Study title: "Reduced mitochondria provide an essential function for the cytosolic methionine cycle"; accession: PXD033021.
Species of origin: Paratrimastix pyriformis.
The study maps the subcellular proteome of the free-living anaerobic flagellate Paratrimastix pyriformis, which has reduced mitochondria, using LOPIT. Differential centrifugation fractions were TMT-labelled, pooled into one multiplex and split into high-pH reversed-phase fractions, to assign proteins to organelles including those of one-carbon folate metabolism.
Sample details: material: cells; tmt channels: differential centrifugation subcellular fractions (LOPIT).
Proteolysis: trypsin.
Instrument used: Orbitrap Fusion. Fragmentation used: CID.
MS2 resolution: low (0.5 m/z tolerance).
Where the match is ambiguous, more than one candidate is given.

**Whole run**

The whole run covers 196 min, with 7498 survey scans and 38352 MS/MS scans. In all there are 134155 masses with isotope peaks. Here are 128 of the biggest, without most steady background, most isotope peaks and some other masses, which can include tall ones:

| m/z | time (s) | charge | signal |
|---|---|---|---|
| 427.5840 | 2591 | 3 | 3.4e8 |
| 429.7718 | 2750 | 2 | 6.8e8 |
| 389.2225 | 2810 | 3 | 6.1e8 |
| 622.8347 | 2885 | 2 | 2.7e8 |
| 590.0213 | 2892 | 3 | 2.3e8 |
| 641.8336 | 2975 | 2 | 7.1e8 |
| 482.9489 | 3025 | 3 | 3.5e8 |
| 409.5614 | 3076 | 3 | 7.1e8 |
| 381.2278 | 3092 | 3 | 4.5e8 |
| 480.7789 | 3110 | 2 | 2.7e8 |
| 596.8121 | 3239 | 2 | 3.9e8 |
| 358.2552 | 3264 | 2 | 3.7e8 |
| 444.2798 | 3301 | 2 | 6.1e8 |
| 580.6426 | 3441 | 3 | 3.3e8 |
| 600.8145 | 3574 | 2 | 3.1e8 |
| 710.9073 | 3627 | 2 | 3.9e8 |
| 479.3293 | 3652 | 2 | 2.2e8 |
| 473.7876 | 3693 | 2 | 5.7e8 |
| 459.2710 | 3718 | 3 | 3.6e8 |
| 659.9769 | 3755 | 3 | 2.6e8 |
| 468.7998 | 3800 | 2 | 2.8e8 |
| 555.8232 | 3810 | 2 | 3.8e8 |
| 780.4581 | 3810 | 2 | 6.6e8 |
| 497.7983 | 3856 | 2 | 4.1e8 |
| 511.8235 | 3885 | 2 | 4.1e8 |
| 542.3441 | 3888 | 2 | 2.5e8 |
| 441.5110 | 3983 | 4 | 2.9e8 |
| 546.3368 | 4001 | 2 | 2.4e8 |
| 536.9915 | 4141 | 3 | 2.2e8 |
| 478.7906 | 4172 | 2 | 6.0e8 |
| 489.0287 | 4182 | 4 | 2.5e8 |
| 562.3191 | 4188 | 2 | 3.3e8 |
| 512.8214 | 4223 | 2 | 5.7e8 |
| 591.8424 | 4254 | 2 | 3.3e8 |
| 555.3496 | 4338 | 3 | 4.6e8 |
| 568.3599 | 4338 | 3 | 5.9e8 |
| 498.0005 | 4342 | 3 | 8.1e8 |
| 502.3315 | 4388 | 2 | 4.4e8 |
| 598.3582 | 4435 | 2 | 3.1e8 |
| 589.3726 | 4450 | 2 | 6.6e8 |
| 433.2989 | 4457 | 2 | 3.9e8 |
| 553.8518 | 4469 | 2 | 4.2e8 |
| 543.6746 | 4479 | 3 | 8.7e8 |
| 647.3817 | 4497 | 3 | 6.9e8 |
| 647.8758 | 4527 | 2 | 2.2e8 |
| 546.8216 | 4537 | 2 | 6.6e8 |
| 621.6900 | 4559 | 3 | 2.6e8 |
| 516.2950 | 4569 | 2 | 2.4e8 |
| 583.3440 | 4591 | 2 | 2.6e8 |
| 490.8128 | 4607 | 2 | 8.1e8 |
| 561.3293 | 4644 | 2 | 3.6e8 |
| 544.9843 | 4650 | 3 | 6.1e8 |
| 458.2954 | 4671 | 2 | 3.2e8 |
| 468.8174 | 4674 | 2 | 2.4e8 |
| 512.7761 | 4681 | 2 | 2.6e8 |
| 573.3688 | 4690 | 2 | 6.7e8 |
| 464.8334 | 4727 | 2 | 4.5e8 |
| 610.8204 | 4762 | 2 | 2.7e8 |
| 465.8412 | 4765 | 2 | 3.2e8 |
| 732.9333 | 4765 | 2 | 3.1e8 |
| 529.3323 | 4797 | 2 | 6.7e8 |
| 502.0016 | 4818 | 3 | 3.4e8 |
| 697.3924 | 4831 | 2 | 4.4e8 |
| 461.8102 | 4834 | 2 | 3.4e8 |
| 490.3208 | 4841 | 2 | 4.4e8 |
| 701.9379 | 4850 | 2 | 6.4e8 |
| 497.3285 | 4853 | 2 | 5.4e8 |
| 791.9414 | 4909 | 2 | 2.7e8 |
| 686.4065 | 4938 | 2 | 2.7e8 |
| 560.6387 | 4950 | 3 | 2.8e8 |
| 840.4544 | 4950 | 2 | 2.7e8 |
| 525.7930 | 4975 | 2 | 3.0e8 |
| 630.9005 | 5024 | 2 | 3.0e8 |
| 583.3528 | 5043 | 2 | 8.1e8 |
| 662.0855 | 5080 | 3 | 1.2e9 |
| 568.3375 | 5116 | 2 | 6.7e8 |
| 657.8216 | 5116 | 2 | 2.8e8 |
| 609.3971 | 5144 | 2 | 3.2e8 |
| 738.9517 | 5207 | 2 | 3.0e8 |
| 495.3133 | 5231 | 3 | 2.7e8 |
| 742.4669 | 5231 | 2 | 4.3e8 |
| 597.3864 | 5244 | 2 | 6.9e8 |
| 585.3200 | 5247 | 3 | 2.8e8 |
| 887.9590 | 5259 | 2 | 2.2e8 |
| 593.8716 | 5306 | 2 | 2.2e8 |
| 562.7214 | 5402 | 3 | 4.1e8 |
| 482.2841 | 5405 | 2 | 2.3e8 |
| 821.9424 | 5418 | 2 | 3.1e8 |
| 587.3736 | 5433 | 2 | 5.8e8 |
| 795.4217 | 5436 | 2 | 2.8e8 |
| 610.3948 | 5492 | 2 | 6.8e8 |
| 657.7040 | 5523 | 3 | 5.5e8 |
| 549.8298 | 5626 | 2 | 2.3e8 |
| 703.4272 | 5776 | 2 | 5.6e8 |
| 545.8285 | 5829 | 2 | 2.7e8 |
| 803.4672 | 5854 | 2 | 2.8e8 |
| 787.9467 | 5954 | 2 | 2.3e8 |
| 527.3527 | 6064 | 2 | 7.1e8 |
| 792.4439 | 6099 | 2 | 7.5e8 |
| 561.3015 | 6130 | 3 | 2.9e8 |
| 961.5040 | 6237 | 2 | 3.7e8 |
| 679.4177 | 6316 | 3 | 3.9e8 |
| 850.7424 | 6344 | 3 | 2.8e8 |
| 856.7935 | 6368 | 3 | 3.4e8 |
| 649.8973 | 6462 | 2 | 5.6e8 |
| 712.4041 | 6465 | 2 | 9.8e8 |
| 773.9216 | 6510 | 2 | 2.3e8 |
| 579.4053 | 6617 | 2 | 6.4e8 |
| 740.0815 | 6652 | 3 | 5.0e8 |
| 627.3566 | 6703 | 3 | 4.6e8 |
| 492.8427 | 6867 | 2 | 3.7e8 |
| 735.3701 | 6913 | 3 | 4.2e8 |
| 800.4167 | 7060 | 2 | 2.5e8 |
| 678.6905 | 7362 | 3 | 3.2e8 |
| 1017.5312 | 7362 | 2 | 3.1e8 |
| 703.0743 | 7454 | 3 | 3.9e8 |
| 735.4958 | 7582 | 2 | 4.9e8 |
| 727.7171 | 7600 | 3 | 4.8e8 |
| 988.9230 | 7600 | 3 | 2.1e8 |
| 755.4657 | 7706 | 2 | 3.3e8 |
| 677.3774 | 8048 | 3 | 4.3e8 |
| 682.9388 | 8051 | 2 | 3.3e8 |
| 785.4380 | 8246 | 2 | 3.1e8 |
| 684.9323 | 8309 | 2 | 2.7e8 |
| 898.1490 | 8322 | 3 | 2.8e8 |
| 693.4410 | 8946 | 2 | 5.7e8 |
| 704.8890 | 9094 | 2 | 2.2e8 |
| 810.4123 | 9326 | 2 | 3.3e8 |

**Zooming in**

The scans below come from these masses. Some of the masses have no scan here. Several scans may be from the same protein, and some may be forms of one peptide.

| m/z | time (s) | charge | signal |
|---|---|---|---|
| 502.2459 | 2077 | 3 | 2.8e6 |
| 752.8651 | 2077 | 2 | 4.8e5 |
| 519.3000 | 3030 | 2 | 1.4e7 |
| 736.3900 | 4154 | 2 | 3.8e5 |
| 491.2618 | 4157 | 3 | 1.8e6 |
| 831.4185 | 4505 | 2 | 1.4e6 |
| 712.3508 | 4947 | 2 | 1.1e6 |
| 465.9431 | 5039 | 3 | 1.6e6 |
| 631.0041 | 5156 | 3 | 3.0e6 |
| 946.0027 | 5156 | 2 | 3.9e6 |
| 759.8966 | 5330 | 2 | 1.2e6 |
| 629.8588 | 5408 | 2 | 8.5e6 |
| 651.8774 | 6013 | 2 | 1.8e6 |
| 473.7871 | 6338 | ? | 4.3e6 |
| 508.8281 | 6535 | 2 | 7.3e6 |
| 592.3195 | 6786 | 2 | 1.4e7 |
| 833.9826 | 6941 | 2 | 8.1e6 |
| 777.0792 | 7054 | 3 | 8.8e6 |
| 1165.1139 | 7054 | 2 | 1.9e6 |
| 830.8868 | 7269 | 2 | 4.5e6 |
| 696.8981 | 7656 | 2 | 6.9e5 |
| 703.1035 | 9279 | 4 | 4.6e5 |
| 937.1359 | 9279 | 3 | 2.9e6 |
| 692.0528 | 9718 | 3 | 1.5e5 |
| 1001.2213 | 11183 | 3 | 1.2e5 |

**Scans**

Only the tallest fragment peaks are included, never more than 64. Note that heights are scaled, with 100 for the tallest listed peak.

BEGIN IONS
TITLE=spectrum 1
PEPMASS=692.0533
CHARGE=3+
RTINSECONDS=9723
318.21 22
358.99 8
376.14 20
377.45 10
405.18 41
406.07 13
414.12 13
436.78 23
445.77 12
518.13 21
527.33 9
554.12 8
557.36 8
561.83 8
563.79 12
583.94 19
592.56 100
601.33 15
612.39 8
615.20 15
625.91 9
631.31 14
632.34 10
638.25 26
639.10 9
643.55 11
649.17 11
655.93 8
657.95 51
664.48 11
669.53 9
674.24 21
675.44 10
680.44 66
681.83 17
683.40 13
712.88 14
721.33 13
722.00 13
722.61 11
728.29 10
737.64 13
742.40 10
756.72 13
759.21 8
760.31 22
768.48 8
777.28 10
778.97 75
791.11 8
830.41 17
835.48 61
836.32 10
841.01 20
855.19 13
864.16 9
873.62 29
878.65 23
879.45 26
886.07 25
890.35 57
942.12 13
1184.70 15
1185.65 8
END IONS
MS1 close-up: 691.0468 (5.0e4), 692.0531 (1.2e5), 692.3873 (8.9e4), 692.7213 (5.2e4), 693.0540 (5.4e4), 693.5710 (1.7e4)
Ranked matches:
1) (+229.16)-AQTC(+57.02)SLPTLIELLTER: fairly confident
Source protein: Regulator of telomere elongation helicase 1 (PAPYR_2385, A0ABQ8UQ93)
Annotation: 405.18 y(3); 406.07 y(3) 13C; 518.13 y(4); 592.56 b(9)-H2O(2+) or y(10)(2+); 601.33 b(9)(2+); 631.31 y(5); 657.95 b(10)(2+); 722.61 b(11)(2+); 742.40 y(6)-H2O; 759.21 b(5)-H2O; 760.31 y(6); 777.28 b(5); 778.97 b(12)(2+); 835.48 b(13)(2+); 873.62 y(7); 886.07 b(14)(2+); 890.35 b(6); 1184.70 y(10); 1185.65 y(10) 13C

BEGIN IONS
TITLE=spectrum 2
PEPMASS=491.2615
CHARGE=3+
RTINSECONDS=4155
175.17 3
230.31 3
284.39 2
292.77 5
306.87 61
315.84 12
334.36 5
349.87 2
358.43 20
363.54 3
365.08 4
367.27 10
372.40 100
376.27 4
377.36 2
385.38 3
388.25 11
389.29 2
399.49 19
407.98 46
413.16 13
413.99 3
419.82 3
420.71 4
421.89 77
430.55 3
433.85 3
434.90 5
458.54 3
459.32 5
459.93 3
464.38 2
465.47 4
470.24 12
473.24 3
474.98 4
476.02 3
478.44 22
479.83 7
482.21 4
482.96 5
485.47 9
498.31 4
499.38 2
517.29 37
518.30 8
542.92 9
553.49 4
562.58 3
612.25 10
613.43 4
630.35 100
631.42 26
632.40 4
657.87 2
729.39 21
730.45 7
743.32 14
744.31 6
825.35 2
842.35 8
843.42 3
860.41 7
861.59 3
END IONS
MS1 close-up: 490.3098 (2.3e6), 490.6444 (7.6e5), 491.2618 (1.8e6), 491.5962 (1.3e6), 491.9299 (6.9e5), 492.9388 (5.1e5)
Ranked matches:
1) (+229.16)-HMNMVLENVR: confident
Source protein: Small nuclear ribonucleoprotein Sm D2 (PAPYR_5668, A0ABQ8UGW1)
Annotation: 175.17 y(1); 306.87 b(3)(2+); 315.84 y(5)(2+); 367.27 b(1); 372.40 b(4)(2+); 388.25 y(3); 389.29 y(3) 13C; 413.16 b(5)-NH3(2+) or b(5)-H2O(2+); 421.89 b(5)(2+); 470.24 a(2); 478.44 b(6)(2+); 485.47 precursor-H2O(3+); 498.31 b(2); 517.29 y(4); 518.30 y(4) 13C; 542.92 b(7)(2+); 612.25 b(3); 613.43 b(3) 13C; 630.35 y(5); 631.42 y(5) 13C; 729.39 y(6); 730.45 y(6) 13C; 743.32 b(4); 744.31 b(4) 13C; 842.35 b(5); 860.41 y(7); 861.59 y(7) 13C

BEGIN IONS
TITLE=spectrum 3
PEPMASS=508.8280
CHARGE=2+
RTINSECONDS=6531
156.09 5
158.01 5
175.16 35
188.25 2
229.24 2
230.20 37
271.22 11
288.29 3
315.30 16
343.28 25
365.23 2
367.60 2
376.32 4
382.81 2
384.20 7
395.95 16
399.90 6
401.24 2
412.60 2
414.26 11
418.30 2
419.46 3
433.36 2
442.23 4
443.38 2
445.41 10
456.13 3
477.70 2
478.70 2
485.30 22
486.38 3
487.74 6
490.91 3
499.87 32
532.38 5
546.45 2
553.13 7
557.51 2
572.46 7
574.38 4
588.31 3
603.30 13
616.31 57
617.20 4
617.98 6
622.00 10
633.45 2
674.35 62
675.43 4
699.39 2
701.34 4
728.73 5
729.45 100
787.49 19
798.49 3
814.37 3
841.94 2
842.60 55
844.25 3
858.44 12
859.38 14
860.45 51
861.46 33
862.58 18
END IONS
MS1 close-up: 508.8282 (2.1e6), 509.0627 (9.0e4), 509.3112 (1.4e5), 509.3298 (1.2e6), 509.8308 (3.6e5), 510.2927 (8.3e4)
Ranked matches:
1) (+229.16)-IAAMLLR: fairly confident
2) (+229.16)-LAAMLIR: doubtful
Mass alone cannot separate the I and L versions.
Source protein: Uridylate kinase (PAPYR_3093, A0ABQ8UTF8)
Annotation (top candidate): 158.01 y(1)-NH3; 175.16 y(1); 271.22 y(2)-NH3; 288.29 y(2); 315.30 a(1); 343.28 b(1); 384.20 y(3)-NH3; 401.24 y(3); 414.26 b(2); 485.30 b(3); 486.38 b(3) 13C; 499.87 precursor-H2O(2+); 532.38 y(4); 588.31 a(4); 603.30 y(5); 616.31 b(4); 617.20 b(4) 13C; 674.35 y(6); 675.43 y(6) 13C; 729.45 b(5); 842.60 b(6)

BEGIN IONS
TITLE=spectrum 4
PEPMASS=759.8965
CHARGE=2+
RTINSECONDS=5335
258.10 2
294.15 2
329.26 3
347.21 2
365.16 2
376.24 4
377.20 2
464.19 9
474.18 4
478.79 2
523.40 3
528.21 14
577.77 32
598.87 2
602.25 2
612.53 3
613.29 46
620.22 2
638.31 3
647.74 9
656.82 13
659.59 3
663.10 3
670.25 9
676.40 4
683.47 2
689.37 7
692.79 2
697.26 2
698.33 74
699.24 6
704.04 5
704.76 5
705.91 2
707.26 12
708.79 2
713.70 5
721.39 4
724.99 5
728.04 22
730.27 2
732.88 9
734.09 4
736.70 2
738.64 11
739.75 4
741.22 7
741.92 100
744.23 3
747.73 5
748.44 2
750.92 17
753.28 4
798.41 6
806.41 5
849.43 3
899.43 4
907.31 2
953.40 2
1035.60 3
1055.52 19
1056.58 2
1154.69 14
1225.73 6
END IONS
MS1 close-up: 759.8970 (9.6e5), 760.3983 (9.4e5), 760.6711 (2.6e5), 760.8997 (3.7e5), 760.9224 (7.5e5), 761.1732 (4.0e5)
Ranked matches:
1) (+229.16)-EDPVQTGVVASTS: fairly confident
Source protein: a variant or close relative of Phosphoenolpyruvate synthase (PAPYR_4885, A0ABQ8UKY7)
Annotation: 294.15 y(3); 347.21 y(4)-H2O; 365.16 y(4); 464.19 y(5); 474.18 b(2); 602.25 y(7)-H2O; 620.22 y(7); 670.25 b(4); 721.39 y(8); 750.92 precursor-H2O(2+); 798.41 b(5); 849.43 y(9); 899.43 b(6); 1055.52 b(8); 1056.58 b(8) 13C; 1154.69 b(9); 1225.73 b(10)

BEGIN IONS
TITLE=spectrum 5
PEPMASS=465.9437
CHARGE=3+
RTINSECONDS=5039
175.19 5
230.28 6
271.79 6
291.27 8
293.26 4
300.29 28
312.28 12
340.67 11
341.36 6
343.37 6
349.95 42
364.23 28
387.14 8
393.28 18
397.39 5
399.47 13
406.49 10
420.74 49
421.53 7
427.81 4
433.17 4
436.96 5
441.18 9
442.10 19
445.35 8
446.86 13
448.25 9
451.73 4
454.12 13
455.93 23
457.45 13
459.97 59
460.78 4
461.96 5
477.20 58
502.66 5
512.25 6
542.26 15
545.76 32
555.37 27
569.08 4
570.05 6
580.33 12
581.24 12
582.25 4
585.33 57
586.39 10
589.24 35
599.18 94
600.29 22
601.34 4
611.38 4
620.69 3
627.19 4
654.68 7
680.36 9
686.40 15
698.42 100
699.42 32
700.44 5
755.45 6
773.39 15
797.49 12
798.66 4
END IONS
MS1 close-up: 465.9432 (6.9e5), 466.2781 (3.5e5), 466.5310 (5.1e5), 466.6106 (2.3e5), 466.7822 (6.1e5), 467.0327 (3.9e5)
Ranked matches:
1) (+229.16)-LIEIVGTEHR: confident
Source protein: Uridylate kinase (PAPYR_3093, A0ABQ8UTF8)
Annotation: 175.19 y(1); 300.29 y(5)(2+); 312.28 y(2); 349.95 y(6)(2+); 399.47 b(5)(2+); 406.49 y(7)(2+); 427.81 b(6)(2+); 441.18 y(3); 459.97 precursor-H2O(3+); 542.26 y(4); 585.33 b(3); 586.39 b(3) 13C; 599.18 y(5); 600.29 y(5) 13C; 611.38 b(9)(2+); 680.36 b(4)-H2O or y(6)-H2O; 698.42 b(4); 699.42 b(4) 13C; 797.49 b(5); 798.66 b(5) 13C

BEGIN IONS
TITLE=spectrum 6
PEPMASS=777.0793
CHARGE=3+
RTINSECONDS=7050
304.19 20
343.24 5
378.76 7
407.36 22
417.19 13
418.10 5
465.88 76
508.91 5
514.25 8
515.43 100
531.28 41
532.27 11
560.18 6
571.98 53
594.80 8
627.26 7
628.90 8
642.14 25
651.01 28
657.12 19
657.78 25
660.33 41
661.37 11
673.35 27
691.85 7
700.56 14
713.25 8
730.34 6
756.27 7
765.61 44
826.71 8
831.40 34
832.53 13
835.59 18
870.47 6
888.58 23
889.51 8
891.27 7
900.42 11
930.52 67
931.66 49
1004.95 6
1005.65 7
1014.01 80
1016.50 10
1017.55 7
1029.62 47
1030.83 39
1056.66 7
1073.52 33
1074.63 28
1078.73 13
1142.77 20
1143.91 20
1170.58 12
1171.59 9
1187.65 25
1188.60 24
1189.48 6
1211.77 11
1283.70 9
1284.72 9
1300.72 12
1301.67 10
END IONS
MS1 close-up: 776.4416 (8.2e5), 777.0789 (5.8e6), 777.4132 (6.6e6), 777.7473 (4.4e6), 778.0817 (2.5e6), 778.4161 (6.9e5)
Ranked matches:
1) (+229.16)-ESNITGVVINGQDIENLER: confident
Source protein: Uridylate kinase (PAPYR_3093, A0ABQ8UTF8)
Annotation: 304.19 y(2); 417.19 y(3); 465.88 b(7)(2+); 508.91 y(8)(2+); 514.25 y(4)-NH3; 515.43 b(8)(2+); 531.28 y(4); 560.18 b(3); 571.98 b(9)(2+); 628.90 b(10)(2+); 651.01 y(11)(2+); 657.78 b(11)(2+); 660.33 y(5); 661.37 y(5) 13C; 673.35 b(4); 700.56 y(12)(2+); 831.40 b(6); 832.53 b(6) 13C; 835.59 b(14)(2+); 870.47 y(7)-H2O; 888.58 y(7); 889.51 y(7) 13C; 900.42 b(15)(2+); 930.52 b(7); 931.66 b(7) 13C; 1014.01 b(17)(2+); 1016.50 y(8); 1017.55 y(8) 13C; 1029.62 b(8); 1073.52 y(9); 1074.63 y(9) 13C; 1142.77 b(9); 1170.58 y(10)-NH3; 1171.59 y(10)-NH3 13C; 1187.65 y(10); 1300.72 y(11); 1301.67 y(11) 13C

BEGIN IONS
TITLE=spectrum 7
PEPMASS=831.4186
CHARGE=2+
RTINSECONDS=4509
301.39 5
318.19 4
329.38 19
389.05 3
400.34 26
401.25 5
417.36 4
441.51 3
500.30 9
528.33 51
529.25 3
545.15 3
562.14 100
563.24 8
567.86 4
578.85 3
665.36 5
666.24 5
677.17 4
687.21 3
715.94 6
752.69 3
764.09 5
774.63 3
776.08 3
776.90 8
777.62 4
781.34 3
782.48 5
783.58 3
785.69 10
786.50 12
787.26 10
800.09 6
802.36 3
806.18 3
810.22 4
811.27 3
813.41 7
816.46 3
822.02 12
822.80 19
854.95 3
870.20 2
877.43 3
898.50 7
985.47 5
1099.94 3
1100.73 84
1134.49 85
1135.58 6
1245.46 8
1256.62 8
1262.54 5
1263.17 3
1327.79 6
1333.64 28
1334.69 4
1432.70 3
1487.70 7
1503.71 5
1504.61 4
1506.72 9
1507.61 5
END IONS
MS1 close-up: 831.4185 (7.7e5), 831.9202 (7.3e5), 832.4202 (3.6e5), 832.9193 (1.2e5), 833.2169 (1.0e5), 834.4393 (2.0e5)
Ranked matches:
1) (+229.16)-VAQPC(+57.02)LSDGVAC(+57.02)R: confident
Source protein: Phosphoenolpyruvate synthase (PAPYR_4885, A0ABQ8UKY7)
Annotation: 301.39 a(1); 318.19 y(2)-NH3; 329.38 b(1); 400.34 b(2); 401.25 b(2) 13C; 500.30 a(3); 528.33 b(3); 529.25 b(3) 13C; 562.14 y(5); 563.24 y(5) 13C; 567.86 y(10)(2+); 877.43 y(8); 898.50 b(6); 985.47 b(7); 1100.73 b(8); 1134.49 y(10); 1135.58 y(10) 13C; 1245.46 y(11)-NH3; 1256.62 b(10); 1262.54 y(11); 1327.79 b(11); 1333.64 y(12); 1334.69 y(12) 13C; 1487.70 b(12)

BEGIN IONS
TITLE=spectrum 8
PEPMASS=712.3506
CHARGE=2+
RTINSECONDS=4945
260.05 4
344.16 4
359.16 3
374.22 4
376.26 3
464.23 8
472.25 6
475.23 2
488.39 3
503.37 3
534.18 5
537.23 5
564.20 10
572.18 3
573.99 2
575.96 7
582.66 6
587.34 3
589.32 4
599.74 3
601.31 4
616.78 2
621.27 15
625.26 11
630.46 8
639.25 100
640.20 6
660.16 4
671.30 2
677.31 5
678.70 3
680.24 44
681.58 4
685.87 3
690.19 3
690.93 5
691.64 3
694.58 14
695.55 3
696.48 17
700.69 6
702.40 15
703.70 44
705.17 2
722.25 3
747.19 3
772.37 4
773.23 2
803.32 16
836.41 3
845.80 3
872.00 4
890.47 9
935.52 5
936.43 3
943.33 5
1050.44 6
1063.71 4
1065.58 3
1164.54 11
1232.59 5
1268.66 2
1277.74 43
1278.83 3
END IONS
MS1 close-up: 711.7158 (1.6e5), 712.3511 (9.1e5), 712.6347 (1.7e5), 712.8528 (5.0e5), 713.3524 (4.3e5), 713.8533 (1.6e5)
Ranked matches:
1) (+229.16)-EETLTSC(+57.02)NIQ: confident
Source protein: Phosphoenolpyruvate synthase (PAPYR_4885, A0ABQ8UKY7)
Annotation: 260.05 y(2); 359.16 b(1); 374.22 y(3); 488.39 b(2); 534.18 y(4); 589.32 b(3); 621.27 y(5); 702.40 b(4); 703.70 precursor-H2O(2+); 722.25 y(6); 803.32 b(5); 890.47 b(6); 1050.44 b(7); 1065.58 y(9); 1164.54 b(8); 1277.74 b(9); 1278.83 b(9) 13C

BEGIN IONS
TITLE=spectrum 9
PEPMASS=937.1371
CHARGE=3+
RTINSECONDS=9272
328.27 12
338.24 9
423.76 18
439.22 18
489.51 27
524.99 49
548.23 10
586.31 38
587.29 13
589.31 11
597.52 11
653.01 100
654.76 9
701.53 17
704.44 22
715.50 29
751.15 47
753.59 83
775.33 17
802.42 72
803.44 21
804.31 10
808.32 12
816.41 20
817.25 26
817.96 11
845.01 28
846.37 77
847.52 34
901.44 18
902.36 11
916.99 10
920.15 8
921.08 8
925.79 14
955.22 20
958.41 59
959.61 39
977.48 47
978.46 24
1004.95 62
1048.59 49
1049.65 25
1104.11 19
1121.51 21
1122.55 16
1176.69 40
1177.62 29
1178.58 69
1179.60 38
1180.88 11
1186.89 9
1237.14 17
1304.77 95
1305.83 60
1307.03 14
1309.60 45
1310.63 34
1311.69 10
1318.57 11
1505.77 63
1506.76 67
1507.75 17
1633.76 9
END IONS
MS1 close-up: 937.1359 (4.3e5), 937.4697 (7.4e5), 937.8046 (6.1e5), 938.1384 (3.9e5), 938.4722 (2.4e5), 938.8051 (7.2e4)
Ranked matches:
1) (+229.16)-LFVDAAMAQQPVMGYGVSEFTYR: confident
Source protein: Phosphoenolpyruvate synthase (PAPYR_4885, A0ABQ8UKY7)
Annotation: 338.24 y(2); 423.76 b(6)(2+); 439.22 y(3); 489.51 b(7)(2+); 524.99 b(8)(2+); 586.31 y(4); 587.29 y(4) 13C; 589.31 b(3) or b(9)(2+); 653.01 b(10)(2+); 701.53 b(11)(2+); 704.44 b(4); 715.50 y(5); 751.15 b(12)(2+); 753.59 y(13)(2+); 802.42 y(6); 803.44 y(6) 13C; 816.41 b(13)(2+); 845.01 b(14)(2+); 901.44 y(7); 902.36 y(7) 13C; 916.99 y(16)(2+); 955.22 b(16)(2+); 958.41 y(8); 977.48 b(7); 978.46 b(7) 13C; 1004.95 b(17)(2+); 1048.59 b(8); 1049.65 b(8) 13C; 1121.51 y(9); 1122.55 y(9) 13C; 1176.69 b(9); 1177.62 b(9) 13C; 1178.58 y(10); 1179.60 y(10) 13C; 1304.77 b(10); 1305.83 b(10) 13C; 1309.60 y(11); 1310.63 y(11) 13C; 1318.57 b(22)(2+); 1505.77 y(13); 1506.76 y(13) 13C; 1633.76 y(14)

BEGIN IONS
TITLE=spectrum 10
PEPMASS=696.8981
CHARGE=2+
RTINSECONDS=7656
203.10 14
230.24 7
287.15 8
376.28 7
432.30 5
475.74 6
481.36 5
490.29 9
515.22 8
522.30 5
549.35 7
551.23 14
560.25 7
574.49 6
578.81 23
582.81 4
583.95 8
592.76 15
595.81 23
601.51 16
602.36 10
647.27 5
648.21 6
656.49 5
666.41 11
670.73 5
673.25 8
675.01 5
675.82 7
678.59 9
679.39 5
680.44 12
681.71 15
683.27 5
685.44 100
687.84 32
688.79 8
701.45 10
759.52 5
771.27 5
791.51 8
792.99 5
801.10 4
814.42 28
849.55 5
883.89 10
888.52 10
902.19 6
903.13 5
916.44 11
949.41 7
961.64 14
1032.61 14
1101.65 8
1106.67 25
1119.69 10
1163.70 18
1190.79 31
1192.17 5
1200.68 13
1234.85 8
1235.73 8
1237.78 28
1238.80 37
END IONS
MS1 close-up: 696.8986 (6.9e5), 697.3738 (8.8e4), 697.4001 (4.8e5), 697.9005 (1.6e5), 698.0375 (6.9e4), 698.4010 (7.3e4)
Ranked matches:
1) (+229.16)-GPMSVLFASVR: confident
Source protein: Small nuclear ribonucleoprotein Sm D2 (PAPYR_5668, A0ABQ8UGW1)
Annotation: 287.15 b(1); 432.30 y(4); 515.22 b(3); 574.49 a(4); 602.36 b(4); 687.84 precursor-H2O(2+); 701.45 b(5); 791.51 y(7); 814.42 b(6); 961.64 b(7); 1032.61 b(8); 1101.65 b(9)-H2O; 1106.67 y(10); 1119.69 b(9); 1190.79 a(10); 1200.68 b(10)-H2O

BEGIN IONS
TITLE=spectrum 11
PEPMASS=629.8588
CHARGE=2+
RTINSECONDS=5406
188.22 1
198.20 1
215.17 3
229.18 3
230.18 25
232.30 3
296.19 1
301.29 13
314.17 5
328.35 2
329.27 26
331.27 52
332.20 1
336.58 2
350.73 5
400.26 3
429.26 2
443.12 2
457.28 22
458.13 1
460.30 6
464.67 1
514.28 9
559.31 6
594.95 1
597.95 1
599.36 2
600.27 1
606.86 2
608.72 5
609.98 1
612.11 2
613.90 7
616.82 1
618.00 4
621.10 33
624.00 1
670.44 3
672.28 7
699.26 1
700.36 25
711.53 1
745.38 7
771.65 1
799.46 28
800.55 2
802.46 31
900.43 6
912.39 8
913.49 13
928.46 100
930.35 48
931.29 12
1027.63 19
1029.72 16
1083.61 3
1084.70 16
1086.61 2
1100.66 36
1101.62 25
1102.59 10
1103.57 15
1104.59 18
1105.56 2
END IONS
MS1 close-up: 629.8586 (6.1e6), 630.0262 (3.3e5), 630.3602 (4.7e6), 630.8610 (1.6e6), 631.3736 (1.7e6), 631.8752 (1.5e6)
Ranked matches:
1) (+229.16)-VQGWVEVGR: confident
Source protein: Phosphoenolpyruvate synthase (PAPYR_4885, A0ABQ8UKY7)
Annotation: 215.17 y(2)-NH3; 232.30 y(2); 301.29 a(1); 314.17 y(3)-NH3; 329.27 b(1); 331.27 y(3); 429.26 a(2); 443.12 y(4)-NH3; 457.28 b(2); 458.13 b(2) 13C; 460.30 y(4); 514.28 b(3); 559.31 y(5); 621.10 precursor-H2O(2+); 700.36 b(4); 745.38 y(6); 799.46 b(5); 800.55 b(5) 13C; 802.46 y(7); 900.43 a(6); 912.39 y(8)-H2O; 913.49 y(8)-NH3; 928.46 b(6); 930.35 y(8); 931.29 y(8) 13C; 1027.63 b(7); 1084.70 b(8)

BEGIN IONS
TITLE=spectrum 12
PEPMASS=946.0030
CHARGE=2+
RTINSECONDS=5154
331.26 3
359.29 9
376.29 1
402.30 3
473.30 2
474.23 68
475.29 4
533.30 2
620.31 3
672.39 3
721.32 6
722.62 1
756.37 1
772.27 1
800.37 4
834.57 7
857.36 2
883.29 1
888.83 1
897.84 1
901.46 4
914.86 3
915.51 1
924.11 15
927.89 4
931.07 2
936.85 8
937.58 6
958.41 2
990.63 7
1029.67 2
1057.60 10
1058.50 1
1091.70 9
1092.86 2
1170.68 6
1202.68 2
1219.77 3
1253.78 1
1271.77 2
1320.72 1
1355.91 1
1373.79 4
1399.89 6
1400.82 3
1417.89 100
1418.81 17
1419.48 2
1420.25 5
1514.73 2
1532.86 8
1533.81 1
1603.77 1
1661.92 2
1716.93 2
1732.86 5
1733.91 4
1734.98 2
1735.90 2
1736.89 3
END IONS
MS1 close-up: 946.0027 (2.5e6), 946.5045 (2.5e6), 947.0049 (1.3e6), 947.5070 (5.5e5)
Ranked matches:
1) (+229.16)-EDPTQTGVITSTSGLR: confident
Source protein: Phosphoenolpyruvate synthase (PAPYR_4885, A0ABQ8UKY7)
Annotation: 331.26 a(1); 359.29 b(1); 474.23 b(2); 475.29 b(2) 13C; 620.31 y(6); 672.39 b(4); 721.32 y(7); 800.37 b(5); 834.57 y(8); 901.46 b(6); 936.85 precursor-H2O(2+); 990.63 y(10); 1057.60 b(8); 1058.50 b(8) 13C; 1091.70 y(11); 1092.86 y(11) 13C; 1170.68 b(9); 1219.77 y(12); 1271.77 b(10); 1399.89 y(14)-H2O; 1417.89 y(14); 1418.81 y(14) 13C; 1532.86 y(15); 1533.81 y(15) 13C; 1716.93 b(15)

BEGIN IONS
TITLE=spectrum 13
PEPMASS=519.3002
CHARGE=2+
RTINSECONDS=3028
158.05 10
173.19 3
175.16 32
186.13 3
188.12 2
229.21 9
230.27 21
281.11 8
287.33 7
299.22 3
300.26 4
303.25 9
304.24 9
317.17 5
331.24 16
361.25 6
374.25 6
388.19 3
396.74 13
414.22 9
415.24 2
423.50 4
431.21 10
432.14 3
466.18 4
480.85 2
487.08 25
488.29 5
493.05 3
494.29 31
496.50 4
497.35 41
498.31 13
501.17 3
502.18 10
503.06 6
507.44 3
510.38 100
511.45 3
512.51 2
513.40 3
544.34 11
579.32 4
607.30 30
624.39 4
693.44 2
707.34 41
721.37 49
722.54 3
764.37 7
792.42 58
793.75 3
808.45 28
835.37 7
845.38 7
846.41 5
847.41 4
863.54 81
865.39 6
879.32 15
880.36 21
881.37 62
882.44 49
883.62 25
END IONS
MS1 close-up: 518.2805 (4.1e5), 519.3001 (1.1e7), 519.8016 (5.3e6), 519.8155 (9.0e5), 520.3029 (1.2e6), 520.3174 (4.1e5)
Ranked matches:
1) (+229.16)-TYINAAR: fairly confident
Source protein: Uridylate kinase (PAPYR_3093, A0ABQ8UTF8)
Annotation: 158.05 y(1)-NH3; 175.16 y(1); 229.21 y(2)-NH3; 299.22 y(3)-H2O; 303.25 a(1); 317.17 y(3); 331.24 b(1); 414.22 y(4)-NH3; 415.24 y(4)-NH3 13C; 431.21 y(4); 432.14 y(4) 13C; 466.18 a(2); 494.29 b(2); 510.38 precursor-H2O(2+); 544.34 y(5); 579.32 a(3); 607.30 b(3); 693.44 a(4); 707.34 y(6); 721.37 b(4); 722.54 b(4) 13C; 792.42 b(5); 845.38 b(6)-H2O; 863.54 b(6)

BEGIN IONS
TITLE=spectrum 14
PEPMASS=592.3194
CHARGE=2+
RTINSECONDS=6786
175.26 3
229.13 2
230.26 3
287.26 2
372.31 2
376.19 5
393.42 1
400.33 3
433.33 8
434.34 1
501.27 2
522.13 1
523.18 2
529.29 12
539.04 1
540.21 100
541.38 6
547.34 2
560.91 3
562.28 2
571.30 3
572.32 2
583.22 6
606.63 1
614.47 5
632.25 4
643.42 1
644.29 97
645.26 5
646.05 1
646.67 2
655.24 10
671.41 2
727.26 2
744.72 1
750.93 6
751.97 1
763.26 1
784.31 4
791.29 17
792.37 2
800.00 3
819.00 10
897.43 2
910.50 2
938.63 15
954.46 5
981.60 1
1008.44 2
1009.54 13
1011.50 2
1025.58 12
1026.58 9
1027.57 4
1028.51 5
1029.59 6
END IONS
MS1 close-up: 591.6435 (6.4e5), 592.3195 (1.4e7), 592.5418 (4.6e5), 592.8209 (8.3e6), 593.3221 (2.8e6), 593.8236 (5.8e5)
Ranked matches:
1) (+229.16)-GLEDFFAR: confident
Source protein: a variant or close relative of Phosphoenolpyruvate synthase (PAPYR_4885, A0ABQ8UKY7)
Annotation: 372.31 a(2); 376.19 y(3)-NH3; 400.33 b(2); 529.29 b(3); 540.21 y(4); 541.38 y(4) 13C; 644.29 b(4); 645.26 b(4) 13C; 655.24 y(5); 784.31 y(6); 791.29 b(5); 792.37 b(5) 13C; 897.43 y(7); 910.50 a(6); 938.63 b(6); 1009.54 b(7)

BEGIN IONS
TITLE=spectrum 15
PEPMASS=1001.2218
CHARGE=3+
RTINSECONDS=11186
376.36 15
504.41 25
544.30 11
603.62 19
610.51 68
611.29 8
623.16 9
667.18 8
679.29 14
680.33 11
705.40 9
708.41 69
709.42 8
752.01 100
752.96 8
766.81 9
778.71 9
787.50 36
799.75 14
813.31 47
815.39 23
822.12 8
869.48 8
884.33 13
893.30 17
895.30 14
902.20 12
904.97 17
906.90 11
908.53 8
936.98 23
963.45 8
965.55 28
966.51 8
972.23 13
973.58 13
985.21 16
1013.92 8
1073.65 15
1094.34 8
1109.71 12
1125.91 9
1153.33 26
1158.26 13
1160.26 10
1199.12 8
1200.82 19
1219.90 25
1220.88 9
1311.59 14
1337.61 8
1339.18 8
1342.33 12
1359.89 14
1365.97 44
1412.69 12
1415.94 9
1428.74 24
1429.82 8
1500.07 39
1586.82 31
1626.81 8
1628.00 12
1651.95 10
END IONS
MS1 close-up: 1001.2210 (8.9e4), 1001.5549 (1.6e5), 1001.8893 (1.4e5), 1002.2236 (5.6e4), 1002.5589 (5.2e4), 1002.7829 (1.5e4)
Ranked matches:
1) (+42.01)-SAAPSFVLSLGGSLVASPVPQVEYVQK(+229.16): confident
Source protein: Uridylate kinase (PAPYR_3093, A0ABQ8UTF8)
Annotation: 376.36 y(1); 504.41 y(2); 603.62 y(3); 610.51 y(8)(2+); 708.41 y(10)(2+); 752.01 y(11)(2+); 787.50 y(12)(2+) or a(8); 815.39 b(8); 936.98 y(15)(2+); 965.55 y(16)(2+); 985.21 y(17)-H2O(2+); 1094.34 y(19)(2+); 1109.71 b(23)-H2O(2+); 1219.90 y(8); 1220.88 y(8) 13C; 1365.97 y(24)(2+); 1415.94 y(10); 1428.74 b(15); 1429.82 b(15) 13C; 1500.07 b(16); 1586.82 b(17)

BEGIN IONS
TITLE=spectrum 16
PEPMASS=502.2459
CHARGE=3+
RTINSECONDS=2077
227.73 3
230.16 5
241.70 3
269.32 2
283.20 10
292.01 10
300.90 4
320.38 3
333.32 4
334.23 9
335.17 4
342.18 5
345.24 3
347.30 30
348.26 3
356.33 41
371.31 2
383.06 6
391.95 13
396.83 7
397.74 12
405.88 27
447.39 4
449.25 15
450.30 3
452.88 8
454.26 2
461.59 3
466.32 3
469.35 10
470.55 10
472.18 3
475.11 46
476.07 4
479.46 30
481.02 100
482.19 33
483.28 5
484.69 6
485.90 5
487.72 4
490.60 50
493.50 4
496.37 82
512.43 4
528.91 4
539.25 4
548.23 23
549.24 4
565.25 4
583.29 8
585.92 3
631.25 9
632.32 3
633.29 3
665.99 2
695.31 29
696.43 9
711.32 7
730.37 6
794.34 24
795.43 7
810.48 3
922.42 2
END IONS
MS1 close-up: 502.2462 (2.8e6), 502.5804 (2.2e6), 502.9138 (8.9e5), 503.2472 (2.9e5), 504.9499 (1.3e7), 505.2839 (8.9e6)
Ranked matches:
1) (+229.16)-DHTQVM(+15.99)VNC(+57.02)R: confident
Source protein: Small nuclear ribonucleoprotein Sm D2 (PAPYR_5668, A0ABQ8UGW1)
Annotation: 292.01 b(3)(2+); 345.24 b(1); 356.33 b(4)(2+); 397.74 y(6)(2+); 405.88 b(5)(2+); 449.25 y(3); 450.30 y(3) 13C; 454.26 a(2); 479.46 b(6)(2+); 496.37 precursor-H2O(3+); 528.91 b(7)(2+); 548.23 y(4); 549.24 y(4) 13C; 565.25 b(3)-H2O; 583.29 b(3); 585.92 b(8)(2+); 695.31 y(5); 696.43 y(5) 13C; 711.32 b(4); 794.34 y(6); 795.43 y(6) 13C; 810.48 b(5); 922.42 y(7)

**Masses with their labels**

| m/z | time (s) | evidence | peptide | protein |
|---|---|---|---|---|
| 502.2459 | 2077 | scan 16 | (+229.16)-DHTQVM(+15.99)VNC(+57.02)R | Small nuclear ribonucleoprotein Sm D2 (A0ABQ8UGW1) |
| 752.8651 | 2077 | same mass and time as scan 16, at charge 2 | (+229.16)-DHTQVM(+15.99)VNC(+57.02)R | Small nuclear ribonucleoprotein Sm D2 (A0ABQ8UGW1) |
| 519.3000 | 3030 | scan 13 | (+229.16)-TYINAAR | Uridylate kinase (A0ABQ8UTF8) |
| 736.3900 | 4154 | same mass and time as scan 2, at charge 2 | (+229.16)-HMNMVLENVR | Small nuclear ribonucleoprotein Sm D2 (A0ABQ8UGW1) |
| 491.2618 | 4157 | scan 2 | (+229.16)-HMNMVLENVR | Small nuclear ribonucleoprotein Sm D2 (A0ABQ8UGW1) |
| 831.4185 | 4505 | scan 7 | (+229.16)-VAQPC(+57.02)LSDGVAC(+57.02)R | Phosphoenolpyruvate synthase (A0ABQ8UKY7) |
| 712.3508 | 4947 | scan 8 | (+229.16)-EETLTSC(+57.02)NIQ | Phosphoenolpyruvate synthase (A0ABQ8UKY7) |
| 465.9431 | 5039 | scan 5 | (+229.16)-LIEIVGTEHR | Uridylate kinase (A0ABQ8UTF8) |
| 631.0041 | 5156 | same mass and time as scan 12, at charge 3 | (+229.16)-EDPTQTGVITSTSGLR | Phosphoenolpyruvate synthase (A0ABQ8UKY7) |
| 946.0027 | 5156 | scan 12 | (+229.16)-EDPTQTGVITSTSGLR | Phosphoenolpyruvate synthase (A0ABQ8UKY7) |
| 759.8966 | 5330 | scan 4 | (+229.16)-EDPVQTGVVASTS | a variant or close relative of Phosphoenolpyruvate synthase (A0ABQ8UKY7) |
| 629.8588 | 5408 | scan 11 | (+229.16)-VQGWVEVGR | Phosphoenolpyruvate synthase (A0ABQ8UKY7) |
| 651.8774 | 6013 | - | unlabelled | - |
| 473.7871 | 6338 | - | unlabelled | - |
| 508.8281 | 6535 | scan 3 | (+229.16)-IAAMLLR | Uridylate kinase (A0ABQ8UTF8) |
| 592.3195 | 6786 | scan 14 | (+229.16)-GLEDFFAR | a variant or close relative of Phosphoenolpyruvate synthase (A0ABQ8UKY7) |
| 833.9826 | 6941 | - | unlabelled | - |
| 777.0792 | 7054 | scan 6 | (+229.16)-ESNITGVVINGQDIENLER | Uridylate kinase (A0ABQ8UTF8) |
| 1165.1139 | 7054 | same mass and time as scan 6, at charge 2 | (+229.16)-ESNITGVVINGQDIENLER | Uridylate kinase (A0ABQ8UTF8) |
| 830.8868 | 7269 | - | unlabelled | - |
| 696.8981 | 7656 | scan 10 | (+229.16)-GPMSVLFASVR | Small nuclear ribonucleoprotein Sm D2 (A0ABQ8UGW1) |
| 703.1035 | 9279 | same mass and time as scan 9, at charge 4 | (+229.16)-LFVDAAMAQQPVMGYGVSEFTYR | Phosphoenolpyruvate synthase (A0ABQ8UKY7) |
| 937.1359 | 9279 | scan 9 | (+229.16)-LFVDAAMAQQPVMGYGVSEFTYR | Phosphoenolpyruvate synthase (A0ABQ8UKY7) |
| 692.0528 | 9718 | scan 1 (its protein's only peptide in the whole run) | (+229.16)-AQTC(+57.02)SLPTLIELLTER | Regulator of telomere elongation helicase 1 (A0ABQ8UQ93) (rests on one peptide) |
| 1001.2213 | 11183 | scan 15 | (+42.01)-SAAPSFVLSLGGSLVASPVPQVEYVQK(+229.16) | Uridylate kinase (A0ABQ8UTF8) |

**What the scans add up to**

- Scans 2, 10 and 16: 3 peptides of Small nuclear ribonucleoprotein Sm D2 (PAPYR_5668, A0ABQ8UGW1). These scans cover residues 26-46 and 61-70 of its 113 residues.
- Scans 3, 5, 6, 13 and 15: 5 peptides of Uridylate kinase (PAPYR_3093, A0ABQ8UTF8). These scans cover residues 2-35, 55-61, 172-181 and 198-216 of its 231 residues.
- Scans 4, 7, 8, 9, 11, 12 and 14: 7 peptides of Phosphoenolpyruvate synthase (PAPYR_4885, A0ABQ8UKY7) or of its close relatives.